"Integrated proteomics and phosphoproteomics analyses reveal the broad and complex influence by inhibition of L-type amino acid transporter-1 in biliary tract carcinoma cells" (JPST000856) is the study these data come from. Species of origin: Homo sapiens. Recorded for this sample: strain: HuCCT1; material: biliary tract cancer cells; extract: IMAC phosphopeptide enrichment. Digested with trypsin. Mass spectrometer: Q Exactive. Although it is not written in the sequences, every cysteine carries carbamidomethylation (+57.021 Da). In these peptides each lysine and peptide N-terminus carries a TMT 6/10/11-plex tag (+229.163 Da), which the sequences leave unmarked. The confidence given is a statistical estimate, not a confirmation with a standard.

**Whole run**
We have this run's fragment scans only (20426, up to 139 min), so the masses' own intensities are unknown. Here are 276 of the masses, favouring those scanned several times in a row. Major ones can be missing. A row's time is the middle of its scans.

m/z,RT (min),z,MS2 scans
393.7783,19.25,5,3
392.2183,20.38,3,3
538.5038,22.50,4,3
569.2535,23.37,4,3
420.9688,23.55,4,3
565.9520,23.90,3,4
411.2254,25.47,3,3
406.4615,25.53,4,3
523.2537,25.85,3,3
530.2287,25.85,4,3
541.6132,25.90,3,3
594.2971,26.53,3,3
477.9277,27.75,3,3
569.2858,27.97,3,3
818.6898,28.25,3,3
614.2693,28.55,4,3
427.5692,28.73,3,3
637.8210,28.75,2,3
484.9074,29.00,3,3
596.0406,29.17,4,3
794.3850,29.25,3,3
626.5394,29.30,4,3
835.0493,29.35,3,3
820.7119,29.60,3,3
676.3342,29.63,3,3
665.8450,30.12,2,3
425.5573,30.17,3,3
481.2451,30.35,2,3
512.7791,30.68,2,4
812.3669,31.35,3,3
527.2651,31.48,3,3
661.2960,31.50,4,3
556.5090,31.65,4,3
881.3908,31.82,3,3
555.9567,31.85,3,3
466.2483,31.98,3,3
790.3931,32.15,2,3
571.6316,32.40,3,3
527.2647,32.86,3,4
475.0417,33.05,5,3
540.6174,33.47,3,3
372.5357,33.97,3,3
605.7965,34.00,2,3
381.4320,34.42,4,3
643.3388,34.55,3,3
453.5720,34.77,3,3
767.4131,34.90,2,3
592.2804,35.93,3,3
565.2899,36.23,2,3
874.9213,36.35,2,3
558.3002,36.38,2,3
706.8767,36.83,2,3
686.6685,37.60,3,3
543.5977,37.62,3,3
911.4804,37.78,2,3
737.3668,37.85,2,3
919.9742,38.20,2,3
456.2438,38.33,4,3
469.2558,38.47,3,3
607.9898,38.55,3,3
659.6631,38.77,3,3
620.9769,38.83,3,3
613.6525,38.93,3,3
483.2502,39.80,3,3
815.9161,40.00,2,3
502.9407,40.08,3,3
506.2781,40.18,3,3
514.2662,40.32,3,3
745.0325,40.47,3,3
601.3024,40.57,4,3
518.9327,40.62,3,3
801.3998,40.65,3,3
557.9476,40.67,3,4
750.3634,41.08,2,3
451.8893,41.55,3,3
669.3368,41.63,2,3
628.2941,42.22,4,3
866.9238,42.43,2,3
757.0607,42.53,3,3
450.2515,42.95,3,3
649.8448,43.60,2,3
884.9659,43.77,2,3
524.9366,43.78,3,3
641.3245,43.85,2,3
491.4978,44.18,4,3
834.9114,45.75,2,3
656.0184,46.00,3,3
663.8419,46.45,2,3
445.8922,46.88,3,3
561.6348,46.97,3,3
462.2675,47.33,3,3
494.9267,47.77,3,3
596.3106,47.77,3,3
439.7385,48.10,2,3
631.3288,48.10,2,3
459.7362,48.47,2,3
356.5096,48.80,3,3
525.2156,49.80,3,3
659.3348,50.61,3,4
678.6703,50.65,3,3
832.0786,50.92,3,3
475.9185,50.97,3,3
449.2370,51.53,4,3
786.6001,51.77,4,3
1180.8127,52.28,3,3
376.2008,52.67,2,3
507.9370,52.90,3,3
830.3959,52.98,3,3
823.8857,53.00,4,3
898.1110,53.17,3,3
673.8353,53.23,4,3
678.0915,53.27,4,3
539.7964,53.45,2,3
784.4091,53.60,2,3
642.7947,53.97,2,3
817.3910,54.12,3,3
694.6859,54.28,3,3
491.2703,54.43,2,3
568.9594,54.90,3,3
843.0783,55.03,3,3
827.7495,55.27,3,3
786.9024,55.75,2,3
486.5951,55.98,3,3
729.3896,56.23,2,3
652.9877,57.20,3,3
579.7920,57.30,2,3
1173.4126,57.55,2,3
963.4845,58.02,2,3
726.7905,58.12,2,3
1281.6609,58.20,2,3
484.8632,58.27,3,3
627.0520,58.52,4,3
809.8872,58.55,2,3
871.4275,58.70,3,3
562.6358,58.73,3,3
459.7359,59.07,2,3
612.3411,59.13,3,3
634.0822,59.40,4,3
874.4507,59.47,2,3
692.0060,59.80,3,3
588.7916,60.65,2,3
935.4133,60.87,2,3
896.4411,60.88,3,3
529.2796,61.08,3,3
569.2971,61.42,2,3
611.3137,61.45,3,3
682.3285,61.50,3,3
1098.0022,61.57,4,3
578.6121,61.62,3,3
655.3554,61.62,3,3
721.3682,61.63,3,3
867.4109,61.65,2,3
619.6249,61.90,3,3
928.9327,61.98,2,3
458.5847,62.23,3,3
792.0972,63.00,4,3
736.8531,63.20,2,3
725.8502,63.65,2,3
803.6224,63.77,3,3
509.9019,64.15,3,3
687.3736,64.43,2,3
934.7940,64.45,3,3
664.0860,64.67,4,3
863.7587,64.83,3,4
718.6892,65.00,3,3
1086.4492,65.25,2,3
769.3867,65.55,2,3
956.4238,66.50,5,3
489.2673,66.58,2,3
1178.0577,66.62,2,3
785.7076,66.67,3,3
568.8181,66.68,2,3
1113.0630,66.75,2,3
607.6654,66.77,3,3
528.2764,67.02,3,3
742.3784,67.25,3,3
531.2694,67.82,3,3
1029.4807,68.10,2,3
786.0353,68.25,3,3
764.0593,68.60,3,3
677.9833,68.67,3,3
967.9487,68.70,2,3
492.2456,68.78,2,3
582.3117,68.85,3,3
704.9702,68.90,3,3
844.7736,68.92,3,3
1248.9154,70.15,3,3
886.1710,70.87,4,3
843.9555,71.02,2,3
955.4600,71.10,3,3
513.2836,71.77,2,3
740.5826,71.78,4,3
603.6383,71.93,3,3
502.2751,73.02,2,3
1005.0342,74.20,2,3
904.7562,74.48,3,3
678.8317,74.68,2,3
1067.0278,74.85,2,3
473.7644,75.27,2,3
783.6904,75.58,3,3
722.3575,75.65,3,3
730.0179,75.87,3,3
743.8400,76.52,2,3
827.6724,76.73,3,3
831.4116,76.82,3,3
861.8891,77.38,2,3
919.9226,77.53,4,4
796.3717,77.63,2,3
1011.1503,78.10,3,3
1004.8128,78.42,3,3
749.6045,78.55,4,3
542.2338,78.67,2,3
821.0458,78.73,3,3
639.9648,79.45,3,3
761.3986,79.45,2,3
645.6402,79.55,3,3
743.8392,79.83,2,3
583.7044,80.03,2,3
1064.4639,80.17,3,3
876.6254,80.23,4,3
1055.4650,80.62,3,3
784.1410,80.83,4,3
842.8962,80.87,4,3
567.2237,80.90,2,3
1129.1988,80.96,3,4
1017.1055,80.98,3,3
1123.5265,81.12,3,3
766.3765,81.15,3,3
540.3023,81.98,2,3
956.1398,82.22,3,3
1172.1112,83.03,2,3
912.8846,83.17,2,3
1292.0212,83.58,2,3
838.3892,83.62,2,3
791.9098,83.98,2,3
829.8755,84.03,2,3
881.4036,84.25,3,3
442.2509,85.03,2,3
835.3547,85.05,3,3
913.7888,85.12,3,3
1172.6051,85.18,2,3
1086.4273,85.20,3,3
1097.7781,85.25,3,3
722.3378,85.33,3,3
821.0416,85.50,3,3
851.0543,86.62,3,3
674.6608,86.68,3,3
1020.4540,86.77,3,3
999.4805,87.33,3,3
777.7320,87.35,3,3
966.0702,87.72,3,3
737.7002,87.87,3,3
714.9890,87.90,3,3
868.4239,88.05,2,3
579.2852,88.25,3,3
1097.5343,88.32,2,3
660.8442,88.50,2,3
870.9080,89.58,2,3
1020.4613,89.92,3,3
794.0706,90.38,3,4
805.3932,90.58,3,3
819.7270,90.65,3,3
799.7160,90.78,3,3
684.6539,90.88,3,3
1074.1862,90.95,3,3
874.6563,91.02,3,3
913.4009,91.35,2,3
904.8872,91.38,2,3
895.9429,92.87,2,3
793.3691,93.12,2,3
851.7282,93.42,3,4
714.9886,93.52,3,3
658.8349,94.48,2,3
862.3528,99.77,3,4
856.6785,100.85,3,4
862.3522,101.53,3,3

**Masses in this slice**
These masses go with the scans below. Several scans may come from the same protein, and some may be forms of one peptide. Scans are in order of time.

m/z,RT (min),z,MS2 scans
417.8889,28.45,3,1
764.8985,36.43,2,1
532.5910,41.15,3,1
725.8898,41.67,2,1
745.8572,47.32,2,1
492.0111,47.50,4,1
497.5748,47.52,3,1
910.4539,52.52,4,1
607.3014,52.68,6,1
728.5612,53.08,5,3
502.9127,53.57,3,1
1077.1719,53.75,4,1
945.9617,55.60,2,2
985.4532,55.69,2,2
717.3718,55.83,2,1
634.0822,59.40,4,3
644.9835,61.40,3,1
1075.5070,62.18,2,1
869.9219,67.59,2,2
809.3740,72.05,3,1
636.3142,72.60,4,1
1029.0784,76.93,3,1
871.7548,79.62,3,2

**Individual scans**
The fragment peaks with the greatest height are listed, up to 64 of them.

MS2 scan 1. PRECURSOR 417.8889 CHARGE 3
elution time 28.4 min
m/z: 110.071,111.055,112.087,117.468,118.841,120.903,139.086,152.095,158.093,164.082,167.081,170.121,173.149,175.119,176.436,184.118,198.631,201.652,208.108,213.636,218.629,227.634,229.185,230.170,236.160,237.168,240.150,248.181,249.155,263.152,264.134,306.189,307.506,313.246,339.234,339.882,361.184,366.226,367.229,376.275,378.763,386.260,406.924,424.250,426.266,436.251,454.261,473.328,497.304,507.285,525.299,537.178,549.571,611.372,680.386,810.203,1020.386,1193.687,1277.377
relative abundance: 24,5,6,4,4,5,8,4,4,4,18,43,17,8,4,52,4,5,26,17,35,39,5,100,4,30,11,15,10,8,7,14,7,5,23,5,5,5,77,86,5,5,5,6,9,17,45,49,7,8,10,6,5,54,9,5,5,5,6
Peak labels:
imm H	110.071
b1++	184.118
b2-H2O++	218.629
b2++	227.634
tag ion	230.170
y2++	237.168
b3++	263.152
a1+	339.234
b1+	367.229
y1+	376.275
a2+	426.266
b2-H2O+	436.251
b2+	454.261
y2+	473.328
a3+	497.304
b3-H2O+	507.285
b3+	525.299
Assignment: HSASS[+79.9663]PK (moderate, 75%); HSAS[+79.9663]SPK (very low, 25%)

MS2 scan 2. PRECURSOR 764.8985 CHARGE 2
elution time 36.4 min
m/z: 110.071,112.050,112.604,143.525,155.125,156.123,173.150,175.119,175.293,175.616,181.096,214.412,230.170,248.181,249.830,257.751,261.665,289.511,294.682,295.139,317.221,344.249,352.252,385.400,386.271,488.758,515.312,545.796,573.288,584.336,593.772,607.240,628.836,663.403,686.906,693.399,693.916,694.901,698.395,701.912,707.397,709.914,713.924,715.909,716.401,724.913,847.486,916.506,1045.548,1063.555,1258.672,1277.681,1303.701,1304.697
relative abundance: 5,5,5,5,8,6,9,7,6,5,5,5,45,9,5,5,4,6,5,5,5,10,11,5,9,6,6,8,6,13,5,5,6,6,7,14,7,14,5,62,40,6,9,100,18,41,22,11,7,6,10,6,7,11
Peak labels: -
Assignment: unassigned

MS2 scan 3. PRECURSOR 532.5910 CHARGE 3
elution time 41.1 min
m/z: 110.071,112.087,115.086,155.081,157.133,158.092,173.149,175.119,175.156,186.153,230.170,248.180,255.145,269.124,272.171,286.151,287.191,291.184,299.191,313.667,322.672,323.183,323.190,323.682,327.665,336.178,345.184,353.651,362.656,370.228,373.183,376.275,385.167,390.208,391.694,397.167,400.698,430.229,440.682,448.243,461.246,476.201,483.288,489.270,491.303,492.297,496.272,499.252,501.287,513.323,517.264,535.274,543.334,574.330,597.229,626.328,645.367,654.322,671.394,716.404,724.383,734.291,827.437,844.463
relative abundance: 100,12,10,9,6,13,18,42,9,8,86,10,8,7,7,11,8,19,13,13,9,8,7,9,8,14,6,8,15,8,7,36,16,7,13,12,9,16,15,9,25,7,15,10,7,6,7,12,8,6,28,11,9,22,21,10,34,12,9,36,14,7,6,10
Peak labels:
imm H	110.071
imm R-NH3	112.087
y1-NH3+	158.092
y1+	175.119
tag ion	230.170
y2-NH3+	286.151
y6++	323.190
b4-H3PO4++	327.665
y3-NH3+	373.183
y3+	390.208
b5-H3PO4++	391.694
b1+	397.167
b2-H3PO4+	430.229
b5++	440.682
y4+	461.246
b6++	476.201
b3-H3PO4+	517.264
y5+	574.330
b3-H2O+	597.229
y6+	645.367
b4-H3PO4+	654.322
y7+	716.404
b4-H2O+	734.291
y8-NH3+	827.437
y8+	844.463
Assignment: S[+79.9663]MSHQAAIASQR (very high, 98%)

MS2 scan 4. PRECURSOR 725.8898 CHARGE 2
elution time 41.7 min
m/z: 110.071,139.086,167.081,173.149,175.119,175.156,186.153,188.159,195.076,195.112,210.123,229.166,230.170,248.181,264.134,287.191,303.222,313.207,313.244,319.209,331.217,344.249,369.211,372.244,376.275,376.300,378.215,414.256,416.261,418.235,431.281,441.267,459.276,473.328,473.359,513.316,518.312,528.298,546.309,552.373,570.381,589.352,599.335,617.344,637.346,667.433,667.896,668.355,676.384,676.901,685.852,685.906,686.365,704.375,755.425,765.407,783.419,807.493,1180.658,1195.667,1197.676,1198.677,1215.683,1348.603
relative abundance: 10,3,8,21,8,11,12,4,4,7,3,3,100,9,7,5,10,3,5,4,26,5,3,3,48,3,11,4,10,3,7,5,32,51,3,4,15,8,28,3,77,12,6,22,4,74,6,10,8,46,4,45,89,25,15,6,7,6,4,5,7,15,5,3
Peak labels:
internal PP	195.112
tag ion	230.170
a1+	303.222
b1+	331.217
y1+	376.275
a2+	431.281
b2-H2O+	441.267
b2+	459.276
y2+	473.328
a3+	518.312
b3-H2O+	528.298
b3+	546.309
y3-H2O+	552.373
y3+	570.381
a4+	589.352
b4-H2O+	599.335
b4+	617.344
y4+	667.433
precursor-H3PO4++	676.901
b5-H3PO4+	686.365
b6-H3PO4+	783.419
y6-H3PO4+	807.493
Assignment: TQSAS[+79.9663]PPPK (very high, 99%)

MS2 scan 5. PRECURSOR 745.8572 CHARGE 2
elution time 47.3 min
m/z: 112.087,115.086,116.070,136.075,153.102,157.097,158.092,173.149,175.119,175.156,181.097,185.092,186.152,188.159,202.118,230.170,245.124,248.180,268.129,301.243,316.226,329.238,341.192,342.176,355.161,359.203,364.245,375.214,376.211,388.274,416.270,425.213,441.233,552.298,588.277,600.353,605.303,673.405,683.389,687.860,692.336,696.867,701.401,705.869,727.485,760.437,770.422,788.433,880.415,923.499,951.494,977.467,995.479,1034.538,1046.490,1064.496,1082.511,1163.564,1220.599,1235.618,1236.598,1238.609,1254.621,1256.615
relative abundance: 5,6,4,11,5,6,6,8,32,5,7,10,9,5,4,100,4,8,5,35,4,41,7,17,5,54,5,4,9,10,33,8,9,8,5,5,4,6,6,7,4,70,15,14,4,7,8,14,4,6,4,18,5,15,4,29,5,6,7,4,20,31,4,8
Peak labels:
imm R-NH3	112.087
imm Y	136.075
internal SP-CO	157.097
y1-NH3+	158.092
y1+	175.119
internal SP	185.092
tag ion	230.170
y2-NH3+	245.124
a1+	301.243
b1+	329.238
y3-H2O+	341.192
y3-NH3+	342.176
y3+	359.203
a2+	388.274
b2+	416.270
b4+	600.353
y5-H3PO4+	605.303
a5+	673.405
b5-H2O+	683.389
y6-H3PO4+	692.336
precursor-H3PO4++	696.867
b5+	701.401
a6+	760.437
b6-H2O+	770.422
b6+	788.433
y8-H3PO4+	880.415
a7+	923.499
b7+	951.494
y9-H3PO4+	977.467
b8-H3PO4+	1034.538
y10-H3PO4+	1064.496
Assignment: VSPSTSYT[+79.9663]PSR (very high, 99%)

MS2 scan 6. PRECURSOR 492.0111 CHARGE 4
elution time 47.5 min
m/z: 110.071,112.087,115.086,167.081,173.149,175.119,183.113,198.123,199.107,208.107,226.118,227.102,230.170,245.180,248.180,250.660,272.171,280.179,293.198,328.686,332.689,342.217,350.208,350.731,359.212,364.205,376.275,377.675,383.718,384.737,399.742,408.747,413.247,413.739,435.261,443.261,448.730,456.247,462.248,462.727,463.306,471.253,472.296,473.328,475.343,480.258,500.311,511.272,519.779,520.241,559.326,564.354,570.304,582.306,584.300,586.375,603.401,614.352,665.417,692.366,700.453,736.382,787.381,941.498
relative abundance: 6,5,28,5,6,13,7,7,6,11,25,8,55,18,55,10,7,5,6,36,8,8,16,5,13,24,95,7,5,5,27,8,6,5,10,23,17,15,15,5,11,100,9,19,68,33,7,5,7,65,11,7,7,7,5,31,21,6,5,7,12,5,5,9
Peak labels:
imm R-NH3	112.087
internal PQ-CO	198.123
internal PE-CO	199.107
internal PQ	226.118
internal PE	227.102
tag ion	230.170
b2++	250.660
b4-H3PO4++	328.686
y4-NH3++	342.217
y4++	350.731
b5-H3PO4++	364.205
y1+	376.275
b4++	377.675
b6-H3PO4++	413.739
b6++	462.727
b7-H3PO4++	471.253
y2+	475.343
b2+	500.311
b8-H3PO4++	519.779
b7++	520.241
b9-H3PO4++	584.300
y3-NH3+	586.375
y3+	603.401
y4+	700.453
b7-H3PO4+	941.498
Assignment: NRSS[+79.9663]AVDPEPQVK (low, 60%); NRS[+79.9663]SAVDPEPQVK (very low, 35%)

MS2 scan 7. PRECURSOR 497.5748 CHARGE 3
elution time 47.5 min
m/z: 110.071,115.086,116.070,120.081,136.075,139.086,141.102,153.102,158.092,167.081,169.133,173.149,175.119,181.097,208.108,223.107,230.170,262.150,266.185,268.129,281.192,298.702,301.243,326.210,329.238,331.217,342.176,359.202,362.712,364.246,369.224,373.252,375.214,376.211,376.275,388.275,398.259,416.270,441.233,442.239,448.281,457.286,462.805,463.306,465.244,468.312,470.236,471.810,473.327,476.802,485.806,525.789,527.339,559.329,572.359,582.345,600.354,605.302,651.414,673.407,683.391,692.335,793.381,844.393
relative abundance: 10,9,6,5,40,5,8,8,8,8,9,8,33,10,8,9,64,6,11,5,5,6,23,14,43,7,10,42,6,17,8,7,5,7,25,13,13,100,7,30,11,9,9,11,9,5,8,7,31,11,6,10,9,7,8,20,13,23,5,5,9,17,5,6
The same neutral mass as scan 5, at another charge and at about the same time. The peaks in common include that scan's b1+, b2+, b4+, y1+ and y3+.
Peak labels:
imm Y	136.075
y1-NH3+	158.092
y1+	175.119
tag ion	230.170
y2+	262.150
a1+	301.243
b1+	329.238
y3-NH3+	342.176
y3+	359.202
a2+	388.275
b2-H2O+	398.259
b2+	416.270
y4-H3PO4+	442.239
a4+	572.359
b4-H2O+	582.345
b4+	600.354
y5-H3PO4+	605.302
b5-H2O+	683.391
y6-H3PO4+	692.335
y7-H3PO4+	793.381
Assignment: VSPSTSYT[+79.9663]PSR (very high, 99%)

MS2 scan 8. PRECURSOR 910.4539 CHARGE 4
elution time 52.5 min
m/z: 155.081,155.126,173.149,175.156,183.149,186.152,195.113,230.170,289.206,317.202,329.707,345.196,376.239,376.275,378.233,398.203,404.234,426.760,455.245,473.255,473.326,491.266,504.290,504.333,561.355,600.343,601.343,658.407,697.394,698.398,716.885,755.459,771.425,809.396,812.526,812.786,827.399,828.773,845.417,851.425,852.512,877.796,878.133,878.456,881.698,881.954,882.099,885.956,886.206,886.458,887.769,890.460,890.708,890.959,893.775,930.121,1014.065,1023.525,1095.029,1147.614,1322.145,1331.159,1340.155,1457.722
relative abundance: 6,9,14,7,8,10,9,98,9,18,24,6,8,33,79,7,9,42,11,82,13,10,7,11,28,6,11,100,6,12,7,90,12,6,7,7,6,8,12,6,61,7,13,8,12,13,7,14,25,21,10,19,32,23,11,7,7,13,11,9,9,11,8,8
Peak labels:
internal PG	155.081
internal PP	195.113
tag ion	230.170
a1+	289.206
b1+	317.202
y4++	329.707
a2+	376.239
y1+	376.275
y5++	378.233
b2+	404.234
y6++	426.760
b3-H2O+	473.255
b3+	491.266
y2+	504.333
y3+	561.355
y16+++	601.343
y4+	658.407
y5+	755.459
y20+++	771.425
y22+++	828.773
b7+	845.417
y6+	852.512
precursor-H3PO4++++	885.956
precursor-H3PO4++++ 13C	886.206
precursor-H3PO4++++ 13C2	886.458
y18++	1014.065
Assignment: SSSPAGET[+79.9663]EGDREPQARPGEGTAPLPPPGQK (low, 55%); SSS[+79.9663]PAGETEGDREPQARPGEGTAPLPPPGQK (very low, 30%); SSSPAGETEGDREPQARPGEGT[+79.9663]APLPPPGQK (very low, 5%)

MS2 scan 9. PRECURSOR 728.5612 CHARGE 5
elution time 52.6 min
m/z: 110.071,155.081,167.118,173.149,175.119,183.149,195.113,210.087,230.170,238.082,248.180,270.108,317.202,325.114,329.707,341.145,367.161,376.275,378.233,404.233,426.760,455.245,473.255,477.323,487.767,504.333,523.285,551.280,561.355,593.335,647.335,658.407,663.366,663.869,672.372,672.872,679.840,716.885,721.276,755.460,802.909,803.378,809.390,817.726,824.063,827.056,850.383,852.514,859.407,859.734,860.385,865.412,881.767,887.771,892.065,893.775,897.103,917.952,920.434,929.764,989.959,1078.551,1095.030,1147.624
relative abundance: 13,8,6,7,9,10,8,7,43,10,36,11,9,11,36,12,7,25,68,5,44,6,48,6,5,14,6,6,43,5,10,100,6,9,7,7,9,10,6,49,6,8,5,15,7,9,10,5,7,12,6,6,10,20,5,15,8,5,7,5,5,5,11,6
Peak labels:
internal PG	155.081
internal PP-CO	167.118
internal PP	195.113
tag ion	230.170
b1+	317.202
y4++	329.707
internal PGEG	341.145
y1+	376.275
y5++	378.233
b2+	404.233
y6++	426.760
b3-H3PO4+	473.255
y2+	504.333
y3+	561.355
y4+	658.407
y5+	755.460
y6+	852.514
b24+++	892.065
b25+++	929.764
y20-H2O++	1147.624
Assignment: SSS[+79.9663]PAGETEGDREPQARPGEGTAPLPPPGQK (high, 85%)

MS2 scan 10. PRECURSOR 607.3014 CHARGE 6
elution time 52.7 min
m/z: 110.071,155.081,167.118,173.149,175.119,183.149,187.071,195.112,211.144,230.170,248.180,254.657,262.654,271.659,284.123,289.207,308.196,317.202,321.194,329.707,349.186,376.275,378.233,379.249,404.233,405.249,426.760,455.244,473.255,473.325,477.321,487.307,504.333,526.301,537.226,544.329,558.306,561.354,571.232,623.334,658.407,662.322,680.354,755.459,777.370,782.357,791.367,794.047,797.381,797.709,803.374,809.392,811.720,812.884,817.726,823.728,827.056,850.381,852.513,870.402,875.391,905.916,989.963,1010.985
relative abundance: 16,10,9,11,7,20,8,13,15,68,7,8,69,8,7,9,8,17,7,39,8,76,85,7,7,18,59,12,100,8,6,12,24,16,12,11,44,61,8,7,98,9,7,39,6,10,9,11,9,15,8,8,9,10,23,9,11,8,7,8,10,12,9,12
Same neutral mass as scan 9, in a different charge state and at about the same time. Recurring here: scan 9's y2+, y3+, y4+, y4++, y5+, y5++, y6+ and y6++.
Peak labels:
internal PG	155.081
internal PP-CO	167.118
internal PL-CO	183.149
internal GE	187.071
internal PP	195.112
internal PL	211.144
tag ion	230.170
internal PGE	284.123
a1+	289.207
internal PLP	308.196
b1+	317.202
y4-NH3++	321.194
y4++	329.707
internal PPPG	349.186
y1+	376.275
y5++	378.233
b2+	404.233
internal PLPP	405.249
y6++	426.760
b3-H3PO4+	473.255
y2-NH3+	487.307
y2+	504.333
y3-NH3+	544.329
y3+	561.354
b3+	571.232
y4+	658.407
y5+	755.459
y6+	852.513
b15-H3PO4++	870.402
b16-H3PO4++	905.916
Assignment: SSS[+79.9663]PAGETEGDREPQARPGEGTAPLPPPGQK (high, 85%)

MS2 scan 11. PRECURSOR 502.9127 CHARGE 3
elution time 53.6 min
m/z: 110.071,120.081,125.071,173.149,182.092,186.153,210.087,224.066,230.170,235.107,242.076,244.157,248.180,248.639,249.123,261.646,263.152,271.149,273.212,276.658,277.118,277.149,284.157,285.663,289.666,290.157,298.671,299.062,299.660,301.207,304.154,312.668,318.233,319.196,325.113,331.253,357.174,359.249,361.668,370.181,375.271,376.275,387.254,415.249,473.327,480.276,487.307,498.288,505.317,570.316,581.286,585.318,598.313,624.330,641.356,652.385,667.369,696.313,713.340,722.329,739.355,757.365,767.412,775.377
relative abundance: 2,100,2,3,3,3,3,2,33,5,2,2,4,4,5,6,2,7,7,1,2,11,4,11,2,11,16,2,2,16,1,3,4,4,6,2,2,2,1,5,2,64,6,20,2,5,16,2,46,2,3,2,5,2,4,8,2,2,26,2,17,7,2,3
Peak labels:
imm F	120.081
tag ion	230.170
y2-H2O++	244.157
internal FE-CO	249.123
a1+	273.212
internal FE	277.118
b1+	301.207
y1-NH3+	359.249
y1+	376.275
a2+	387.254
b2+	415.249
y2-H2O+	487.307
b3-H3PO4+	498.288
y2+	505.317
b4-H3PO4+	585.318
y3+	652.385
b6-H3PO4+	757.365
y4+	767.412
Assignment: ANT[+79.9663]SGDFEK (low, 55%); ANTS[+79.9663]GDFEK (low, 45%)

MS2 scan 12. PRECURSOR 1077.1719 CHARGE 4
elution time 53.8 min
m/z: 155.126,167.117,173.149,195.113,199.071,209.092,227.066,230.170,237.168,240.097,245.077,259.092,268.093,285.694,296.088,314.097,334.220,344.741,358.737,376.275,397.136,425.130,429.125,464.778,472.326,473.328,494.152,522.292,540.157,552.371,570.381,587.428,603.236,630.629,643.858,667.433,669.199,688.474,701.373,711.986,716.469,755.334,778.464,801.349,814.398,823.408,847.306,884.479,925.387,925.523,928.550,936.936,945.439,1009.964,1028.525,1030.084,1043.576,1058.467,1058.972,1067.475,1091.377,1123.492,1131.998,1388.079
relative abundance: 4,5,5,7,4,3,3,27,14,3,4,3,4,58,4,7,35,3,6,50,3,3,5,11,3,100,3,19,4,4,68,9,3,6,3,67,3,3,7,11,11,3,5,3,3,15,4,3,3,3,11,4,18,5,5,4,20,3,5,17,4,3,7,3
Peak labels:
internal PP-CO	167.117
internal PP	195.113
internal DE-H2O	227.066
tag ion	230.170
y2++	237.168
internal DE	245.077
internal EE	259.092
y3++	285.694
y4++	334.220
b2++	358.737
y1+	376.275
b4++	464.778
y2+	473.328
b5++	522.292
y3-H2O+	552.371
y3+	570.381
b1+	587.428
b12+++	630.629
b7++	643.858
y4+	667.433
a2+	688.474
b8++	701.373
b14+++	711.986
b2+	716.469
y5-H2O+	778.464
b10-H2O++	814.398
b10++	823.408
y6+	925.523
b4+	928.550
b12-NH3++	936.936
b12++	945.439
b13++	1009.964
b5+	1043.576
b14-H2O++	1058.467
b14-NH3++	1058.972
b14++	1067.475
b15-NH3++	1123.492
b15++	1131.998
Assignment: KEPDDSRDEDEDEDES[+79.9663]S[+79.9663]EEDS[+79.9663]EDEEPPPK (high, 85%)

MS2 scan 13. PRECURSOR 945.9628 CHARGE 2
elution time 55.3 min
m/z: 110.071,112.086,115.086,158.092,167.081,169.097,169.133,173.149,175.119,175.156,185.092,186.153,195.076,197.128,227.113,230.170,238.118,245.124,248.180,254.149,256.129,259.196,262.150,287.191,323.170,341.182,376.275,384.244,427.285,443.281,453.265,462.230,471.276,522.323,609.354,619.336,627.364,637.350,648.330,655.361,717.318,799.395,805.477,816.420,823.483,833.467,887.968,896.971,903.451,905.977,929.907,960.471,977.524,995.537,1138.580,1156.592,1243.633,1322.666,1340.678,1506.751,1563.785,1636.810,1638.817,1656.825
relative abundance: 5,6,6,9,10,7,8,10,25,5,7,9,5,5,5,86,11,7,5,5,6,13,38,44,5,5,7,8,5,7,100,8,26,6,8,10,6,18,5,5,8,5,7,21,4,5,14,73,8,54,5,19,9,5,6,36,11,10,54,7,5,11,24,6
Peak labels:
imm R-NH3	112.086
y1-NH3+	158.092
internal PS-H2O	167.081
internal PA	169.097
internal PV-CO	169.133
y1+	175.119
internal PS	185.092
internal PV	197.128
tag ion	230.170
internal SPA-H2O	238.118
y2-NH3+	245.124
internal PVG	254.149
internal SPA	256.129
a1+	259.196
y2+	262.150
b1+	287.191
internal SPVG	341.182
b2+	384.244
a3+	443.281
b3-H2O+	453.265
y4+	462.230
b3+	471.276
a5+	627.364
b5-H2O+	637.350
b5+	655.361
b7-H2O+	833.467
precursor-H3PO4++	896.971
b9-H2O+	977.524
b9+	995.537
y12-H3PO4+	1138.580
y14-H3PO4+	1322.666
y16-H3PO4+	1506.751
Assignment: GPSPSPVGSPAS[+79.9663]VAQ[+0.9840]SR (high, 90%)

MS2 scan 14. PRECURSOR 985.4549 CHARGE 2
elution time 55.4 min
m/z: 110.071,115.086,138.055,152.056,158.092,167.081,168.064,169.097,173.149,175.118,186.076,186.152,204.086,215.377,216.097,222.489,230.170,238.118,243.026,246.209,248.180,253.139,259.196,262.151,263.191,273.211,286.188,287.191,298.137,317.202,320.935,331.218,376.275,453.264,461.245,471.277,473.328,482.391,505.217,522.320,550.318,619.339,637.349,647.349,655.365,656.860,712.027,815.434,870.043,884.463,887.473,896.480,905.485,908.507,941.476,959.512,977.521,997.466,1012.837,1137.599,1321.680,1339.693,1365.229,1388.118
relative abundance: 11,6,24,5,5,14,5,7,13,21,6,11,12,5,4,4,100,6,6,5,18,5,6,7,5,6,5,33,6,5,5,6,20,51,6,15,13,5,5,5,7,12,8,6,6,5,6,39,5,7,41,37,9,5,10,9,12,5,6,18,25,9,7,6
Against scan 13, this peptide measures about 78.98 Da heavier. The peaks in common include that scan's b1+, y1+ and y2+.
Peak labels:
y1-NH3+	158.092
y1+	175.118
tag ion	230.170
a1+	259.196
y2+	262.151
b1+	287.191
b3-H3PO4+	453.264
y4+	461.245
b4-H3PO4+	550.318
b5-H3PO4+	637.349
y6+	647.349
y8+	815.434
y9-H3PO4+	884.463
y10-H3PO4+	941.476
y12-H3PO4+	1137.599
y14-H3PO4+	1321.680
Assignment: GPS[+79.9663]PSPVGS[+79.9663]PASVAQSR (moderate, 65%); GPSPS[+79.9663]PVGS[+79.9663]PASVAQSR (very low, 35%)

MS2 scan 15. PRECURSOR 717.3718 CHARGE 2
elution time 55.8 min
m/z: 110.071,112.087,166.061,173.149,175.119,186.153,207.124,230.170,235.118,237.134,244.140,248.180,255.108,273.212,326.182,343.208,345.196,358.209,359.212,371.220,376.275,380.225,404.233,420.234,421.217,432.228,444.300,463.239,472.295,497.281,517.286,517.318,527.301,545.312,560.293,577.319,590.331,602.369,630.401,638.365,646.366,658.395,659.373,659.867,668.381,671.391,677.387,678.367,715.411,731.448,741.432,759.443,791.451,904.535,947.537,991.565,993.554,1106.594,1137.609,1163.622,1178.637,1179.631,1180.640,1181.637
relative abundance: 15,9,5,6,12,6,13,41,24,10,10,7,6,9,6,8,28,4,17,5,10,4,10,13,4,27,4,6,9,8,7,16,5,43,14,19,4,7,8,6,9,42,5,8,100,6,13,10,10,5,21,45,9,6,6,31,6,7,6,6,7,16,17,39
Peak labels:
imm H	110.071
imm R-NH3	112.087
y1+	175.119
internal PH-CO	207.124
tag ion	230.170
internal PH	235.118
internal HV	237.134
y2-H3PO4+	244.140
y3-H3PO4+	343.208
b1+	345.196
a2+	404.233
b2+	432.228
b7++	497.281
a3+	517.318
b3-H2O+	527.301
b3+	545.312
y5-H3PO4+	577.319
a4+	630.401
b4+	658.395
precursor-H3PO4++	668.381
y6-H3PO4+	678.367
a5+	731.448
b5-H2O+	741.432
b5+	759.443
y7-H3PO4+	791.451
y8-H3PO4+	904.535
y9-H3PO4+	991.565
b7+	993.554
Assignment: DSLITPHVS[+79.9663]R (very high, 99%)

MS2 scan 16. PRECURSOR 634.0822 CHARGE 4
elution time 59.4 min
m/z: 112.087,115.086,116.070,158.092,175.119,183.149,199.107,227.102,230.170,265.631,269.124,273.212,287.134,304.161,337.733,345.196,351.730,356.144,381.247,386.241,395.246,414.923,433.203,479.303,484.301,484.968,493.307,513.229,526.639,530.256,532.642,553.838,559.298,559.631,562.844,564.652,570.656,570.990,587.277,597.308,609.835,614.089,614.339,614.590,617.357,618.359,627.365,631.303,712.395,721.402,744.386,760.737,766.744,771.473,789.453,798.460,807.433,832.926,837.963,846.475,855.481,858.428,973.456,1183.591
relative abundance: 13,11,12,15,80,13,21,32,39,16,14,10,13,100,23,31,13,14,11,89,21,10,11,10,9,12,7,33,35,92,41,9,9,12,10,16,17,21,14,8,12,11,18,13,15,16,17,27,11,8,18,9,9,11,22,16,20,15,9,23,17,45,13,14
Peak labels:
imm R-NH3	112.087
y1-NH3+	158.092
y1+	175.119
internal TP	199.107
internal EP	227.102
tag ion	230.170
y4++	265.631
y2-NH3+	287.134
y2+	304.161
b1+	345.196
b2++	351.730
internal PEE	356.144
b3-H3PO4++	386.241
y3+	433.203
b5-H3PO4++	484.301
y4-NH3+	513.229
y4+	530.256
b10+++	559.298
b10+++ 13C	559.631
b11+++	597.308
y5+	631.303
y6+	744.386
b3-H3PO4+	771.473
b10-H3PO4++	789.453
y14++	832.926
b11-H3PO4++	846.475
y7+	858.428
y8+	973.456
y10+	1183.591
Assignment: DKS[+79.9663]PVREPIDNLTPEER (very high, 99%)

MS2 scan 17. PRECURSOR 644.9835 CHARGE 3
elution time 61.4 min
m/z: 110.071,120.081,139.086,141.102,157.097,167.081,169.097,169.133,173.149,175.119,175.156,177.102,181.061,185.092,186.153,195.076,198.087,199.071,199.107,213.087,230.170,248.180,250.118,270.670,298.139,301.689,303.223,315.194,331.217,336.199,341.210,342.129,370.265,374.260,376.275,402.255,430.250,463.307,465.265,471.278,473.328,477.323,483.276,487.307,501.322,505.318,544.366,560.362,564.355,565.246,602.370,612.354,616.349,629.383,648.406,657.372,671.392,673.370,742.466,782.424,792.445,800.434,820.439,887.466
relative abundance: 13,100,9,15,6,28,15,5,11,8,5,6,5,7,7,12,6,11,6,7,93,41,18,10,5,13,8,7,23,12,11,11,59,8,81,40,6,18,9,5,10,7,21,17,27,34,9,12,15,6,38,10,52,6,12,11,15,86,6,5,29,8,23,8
Peak labels:
imm F	120.081
tag ion	230.170
y3++	301.689
a1+	303.223
b1+	331.217
y4-H3PO4++	336.199
a2+	374.260
y1+	376.275
b2+	402.255
a3+	473.328
y2-H2O+	487.307
b3+	501.322
y2+	505.318
y3+	602.370
b4+	616.349
y4-H3PO4+	671.392
b5+	673.370
a6+	792.445
y5-H3PO4+	800.434
b6+	820.439
y6-H3PO4+	887.466
Assignment: TAVDGFQSES[+79.9663]PEK (very high, 98%)

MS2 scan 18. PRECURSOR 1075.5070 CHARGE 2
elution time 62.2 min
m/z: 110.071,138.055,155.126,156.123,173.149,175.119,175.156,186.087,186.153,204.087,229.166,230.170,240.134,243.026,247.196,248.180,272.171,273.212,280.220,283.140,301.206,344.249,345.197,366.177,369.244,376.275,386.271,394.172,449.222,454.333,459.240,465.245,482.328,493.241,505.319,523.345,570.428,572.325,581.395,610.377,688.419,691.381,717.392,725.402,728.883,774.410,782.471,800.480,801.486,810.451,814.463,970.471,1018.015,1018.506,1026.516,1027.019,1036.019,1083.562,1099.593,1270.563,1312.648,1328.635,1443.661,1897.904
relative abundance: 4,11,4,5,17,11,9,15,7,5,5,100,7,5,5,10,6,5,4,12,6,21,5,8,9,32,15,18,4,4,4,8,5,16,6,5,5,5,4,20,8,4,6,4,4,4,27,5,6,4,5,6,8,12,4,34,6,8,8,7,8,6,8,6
Peak labels:
tag ion	230.170
y1+	376.275
b1+	386.271
b2-NH3+	482.328
y2+	523.345
a3+	570.428
b3-NH3+	581.395
y3+	610.377
y4+	725.402
b5-H3PO4+	782.471
precursor-H3PO4++	1026.516
b8-H3PO4+	1083.562
y9+	1270.563
Assignment: RIVS[+79.9663]DGEDEDDSFK (very high, 99%)

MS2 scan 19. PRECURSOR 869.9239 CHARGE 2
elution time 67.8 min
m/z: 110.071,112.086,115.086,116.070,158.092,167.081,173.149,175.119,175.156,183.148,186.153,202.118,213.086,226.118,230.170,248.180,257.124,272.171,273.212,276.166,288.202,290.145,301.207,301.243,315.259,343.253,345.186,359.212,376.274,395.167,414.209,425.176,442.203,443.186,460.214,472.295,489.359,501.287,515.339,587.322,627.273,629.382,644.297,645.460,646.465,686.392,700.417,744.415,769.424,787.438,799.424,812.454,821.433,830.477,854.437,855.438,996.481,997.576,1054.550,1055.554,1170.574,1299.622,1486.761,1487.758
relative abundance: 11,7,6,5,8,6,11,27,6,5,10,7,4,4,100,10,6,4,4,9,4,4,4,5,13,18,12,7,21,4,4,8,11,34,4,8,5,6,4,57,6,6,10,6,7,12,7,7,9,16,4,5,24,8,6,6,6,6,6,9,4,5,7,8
Peak labels:
imm R-NH3	112.086
y1-NH3+	158.092
y1+	175.119
tag ion	230.170
y2+	276.166
a1+	315.259
b1+	343.253
y3-H3PO4+	345.186
y4-H3PO4+	460.214
b2+	472.295
b3+	587.322
y6-H3PO4+	644.297
b4+	686.392
b5-H2O+	769.424
b5+	787.438
y8-H3PO4+	854.437
y8-H3PO4+ 13C	855.438
b7+	997.576
y10-H3PO4+	1054.550
Assignment: IEDVTPIPSDS[+79.9663]TR (high, 90%)

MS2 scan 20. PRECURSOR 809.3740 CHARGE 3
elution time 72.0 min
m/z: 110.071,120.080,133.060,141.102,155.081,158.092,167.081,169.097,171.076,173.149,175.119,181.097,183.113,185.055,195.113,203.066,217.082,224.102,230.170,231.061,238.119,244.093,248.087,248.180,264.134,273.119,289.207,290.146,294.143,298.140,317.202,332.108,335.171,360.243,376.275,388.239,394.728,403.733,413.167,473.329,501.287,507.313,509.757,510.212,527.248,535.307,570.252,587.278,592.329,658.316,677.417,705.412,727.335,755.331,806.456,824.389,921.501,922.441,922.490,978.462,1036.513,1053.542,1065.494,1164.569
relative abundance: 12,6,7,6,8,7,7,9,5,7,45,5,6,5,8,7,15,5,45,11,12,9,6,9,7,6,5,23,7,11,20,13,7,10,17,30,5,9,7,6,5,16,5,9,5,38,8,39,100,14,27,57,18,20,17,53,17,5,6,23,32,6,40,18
Peak labels:
imm F	120.080
internal AP-CO	141.102
internal GP	155.081
y1-NH3+	158.092
internal AP	169.097
y1+	175.119
internal PP	195.113
internal DD-CO	203.066
internal TD	217.082
tag ion	230.170
internal DD	231.061
internal DQ	244.093
y2-NH3+	273.119
a1+	289.207
y2+	290.146
y5++	294.143
internal PAE	298.140
b1+	317.202
internal TDD	332.108
a2+	360.243
b2+	388.239
internal PAED	413.167
a3+	507.313
y9++	510.212
b3+	535.307
y5-NH3+	570.252
y5+	587.278
b4+	592.329
y6+	658.316
a5+	677.417
b5+	705.412
y7-H3PO4+	727.335
b6+	806.456
y8-H3PO4+	824.389
y10-H3PO4+	978.462
b8+	1036.513
y11-H3PO4+	1065.494
b9+	1164.569
Assignment: SAFGLTDDQVSGPPS[+79.9663]APAEDR (very high, 99%)

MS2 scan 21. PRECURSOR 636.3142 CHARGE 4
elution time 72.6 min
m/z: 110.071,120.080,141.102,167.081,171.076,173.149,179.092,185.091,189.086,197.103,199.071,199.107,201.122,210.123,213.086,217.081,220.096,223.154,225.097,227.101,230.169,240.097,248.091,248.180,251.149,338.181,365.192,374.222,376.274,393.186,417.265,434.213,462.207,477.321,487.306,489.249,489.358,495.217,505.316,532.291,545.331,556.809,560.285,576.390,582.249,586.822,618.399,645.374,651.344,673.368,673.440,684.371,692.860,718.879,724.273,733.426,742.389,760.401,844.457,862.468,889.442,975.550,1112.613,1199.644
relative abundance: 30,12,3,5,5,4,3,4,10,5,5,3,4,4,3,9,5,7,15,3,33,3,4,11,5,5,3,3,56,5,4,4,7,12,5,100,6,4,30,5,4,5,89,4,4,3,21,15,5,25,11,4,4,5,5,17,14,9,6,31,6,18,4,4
Peak labels:
imm H	110.071
internal TS-H2O	171.076
internal TS	189.086
internal SH-CO	197.103
internal SE-H2O	199.071
internal LS	201.122
internal SE	217.081
internal HI-CO	223.154
internal SH	225.097
tag ion	230.169
internal HI	251.149
internal SHI	338.181
b2+	374.222
y1+	376.274
y2-H2O+	487.306
b3+	489.249
internal HIED	495.217
y2+	505.316
a4+	532.291
y7++	556.809
b4+	560.285
y3+	618.399
a5+	645.374
b5+	673.368
y10-H3PO4++	684.371
y4+	733.426
b6-H2O+	742.389
b6+	760.401
y5-H2O+	844.457
y5+	862.468
b7+	889.442
y6+	975.550
y7+	1112.613
y8+	1199.644
Assignment: GSDALSETSS[+79.9663]VSHIEDLEK (moderate, 65%); GSDALSETS[+79.9663]SVSHIEDLEK (very low, 15%); GSDALSET[+79.9663]SSVSHIEDLEK (very low, 10%)

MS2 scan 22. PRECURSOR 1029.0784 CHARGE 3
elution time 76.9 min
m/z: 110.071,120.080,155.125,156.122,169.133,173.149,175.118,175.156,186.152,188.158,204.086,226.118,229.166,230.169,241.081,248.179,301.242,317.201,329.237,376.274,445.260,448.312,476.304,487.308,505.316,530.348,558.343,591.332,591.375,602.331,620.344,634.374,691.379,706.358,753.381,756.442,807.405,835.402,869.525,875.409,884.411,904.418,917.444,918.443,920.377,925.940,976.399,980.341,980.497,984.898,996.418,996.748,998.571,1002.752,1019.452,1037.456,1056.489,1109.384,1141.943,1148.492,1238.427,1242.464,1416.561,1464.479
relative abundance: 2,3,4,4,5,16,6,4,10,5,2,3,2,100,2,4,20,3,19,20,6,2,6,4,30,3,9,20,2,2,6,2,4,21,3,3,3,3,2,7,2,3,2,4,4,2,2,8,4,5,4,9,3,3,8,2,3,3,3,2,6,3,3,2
Peak labels: -
Assignment: no peptide assigned

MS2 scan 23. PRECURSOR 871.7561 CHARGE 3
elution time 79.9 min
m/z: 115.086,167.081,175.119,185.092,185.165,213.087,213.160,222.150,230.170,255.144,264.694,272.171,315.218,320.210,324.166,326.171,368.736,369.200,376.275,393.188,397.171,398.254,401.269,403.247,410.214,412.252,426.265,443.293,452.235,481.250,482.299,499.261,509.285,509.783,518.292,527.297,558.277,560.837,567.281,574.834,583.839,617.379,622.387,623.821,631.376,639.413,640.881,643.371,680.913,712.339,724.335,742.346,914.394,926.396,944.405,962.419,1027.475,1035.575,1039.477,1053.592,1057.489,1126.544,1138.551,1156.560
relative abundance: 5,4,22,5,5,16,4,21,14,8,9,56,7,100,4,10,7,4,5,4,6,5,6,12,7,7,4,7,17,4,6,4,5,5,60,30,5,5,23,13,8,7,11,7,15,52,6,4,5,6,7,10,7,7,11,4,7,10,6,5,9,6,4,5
Peak labels:
internal PS-H2O	167.081
y1+	175.119
internal PS	185.092
internal IV-CO	185.165
internal PD	213.087
internal IV	213.160
b2++	222.150
tag ion	230.170
y2-NH3+	255.144
y2+	272.171
b4-H3PO4++	320.210
internal PDI	326.171
b5-H3PO4++	368.736
b4++	369.200
internal PSPD	397.171
b6-H3PO4++	412.252
b2-NH3+	426.265
b2+	443.293
b6-H2O++	452.235
y5-H3PO4+	499.261
b8-H3PO4++	518.292
b8-H2O++	558.277
b8++	567.281
b9-H3PO4++	574.834
b9++	623.821
b10-H3PO4++	631.376
b4-H3PO4+	639.413
b11-H3PO4++	680.913
y7-H3PO4+	742.346
y9-H3PO4+	944.405
b8-H3PO4+	1035.575
y10-H3PO4+	1057.489
y11-H3PO4+	1156.560
Assignment: GRLT[+79.9663]PSPDIIVLSDNEASS[+79.9663]PR (high, 90%); GRLT[+79.9663]PSPDIIVLSDNEAS[+79.9663]SPR (very low, 5%)

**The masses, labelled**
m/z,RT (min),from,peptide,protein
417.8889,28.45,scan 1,HSASS[+79.9663]PK (site uncertain),RAD54L2
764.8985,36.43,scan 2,unknown,-
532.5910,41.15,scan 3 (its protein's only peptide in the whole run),S[+79.9663]MSHQAAIASQR,VPS26B (rests on one peptide)
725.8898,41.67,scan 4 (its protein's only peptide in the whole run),TQSAS[+79.9663]PPPK,L1RE1 (rests on one peptide)
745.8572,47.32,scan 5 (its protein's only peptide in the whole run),VSPSTSYT[+79.9663]PSR,MCMBP (rests on one peptide)
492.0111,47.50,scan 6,NRSS[+79.9663]AVDPEPQVK (site uncertain),HP1BP3
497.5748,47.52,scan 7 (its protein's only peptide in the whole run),VSPSTSYT[+79.9663]PSR,MCMBP (rests on one peptide)
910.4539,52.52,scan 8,SSSPAGET[+79.9663]EGDREPQARPGEGTAPLPPPGQK (site uncertain),DIDO1
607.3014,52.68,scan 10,SSS[+79.9663]PAGETEGDREPQARPGEGTAPLPPPGQK,DIDO1
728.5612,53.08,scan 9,SSS[+79.9663]PAGETEGDREPQARPGEGTAPLPPPGQK,DIDO1
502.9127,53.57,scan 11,ANT[+79.9663]SGDFEK (site uncertain),RANBP2 (or a close relative)
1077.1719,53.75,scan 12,KEPDDSRDEDEDEDES[+79.9663]S[+79.9663]EEDS[+79.9663]EDEEPPPK,HP1BP3
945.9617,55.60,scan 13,GPSPSPVGSPAS[+79.9663]VAQ[+0.9840]SR,ARID1A
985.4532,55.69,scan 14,GPS[+79.9663]PSPVGS[+79.9663]PASVAQSR (site uncertain),ARID1A
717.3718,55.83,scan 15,DSLITPHVS[+79.9663]R,RANBP2 (or a close relative)
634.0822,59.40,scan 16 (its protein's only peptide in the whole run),DKS[+79.9663]PVREPIDNLTPEER,RBM39 (rests on one peptide)
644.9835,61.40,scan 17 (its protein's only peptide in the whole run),TAVDGFQSES[+79.9663]PEK,CDYL (or a close relative) (rests on one peptide)
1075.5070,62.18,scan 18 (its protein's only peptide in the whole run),RIVS[+79.9663]DGEDEDDSFK,ERCC6L (rests on one peptide)
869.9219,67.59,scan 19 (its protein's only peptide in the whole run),IEDVTPIPSDS[+79.9663]TR,RPS14 (rests on one peptide)
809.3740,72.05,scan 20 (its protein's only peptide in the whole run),SAFGLTDDQVSGPPS[+79.9663]APAEDR,TFG (rests on one peptide)
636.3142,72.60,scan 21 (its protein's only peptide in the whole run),GSDALSETSS[+79.9663]VSHIEDLEK (site uncertain),PDXDC1 (rests on one peptide)
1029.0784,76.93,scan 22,unknown,-
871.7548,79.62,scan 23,GRLT[+79.9663]PSPDIIVLSDNEASS[+79.9663]PR (site uncertain),GATAD2B

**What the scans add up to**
- Scans 6 and 12: 2 peptides of Heterochromatin protein 1-binding protein 3 (HP1BP3, Q5SSJ5). These scans cover residues 246-258 and 426-454 of its 553 residues.
- Scans 11 and 15: 2 peptides of E3 SUMO-protein ligase RanBP2 (RANBP2, P49792). These scans cover residues 1990-1998 and 2446-2455 of its 3224 residues. Each could also come from a close relative.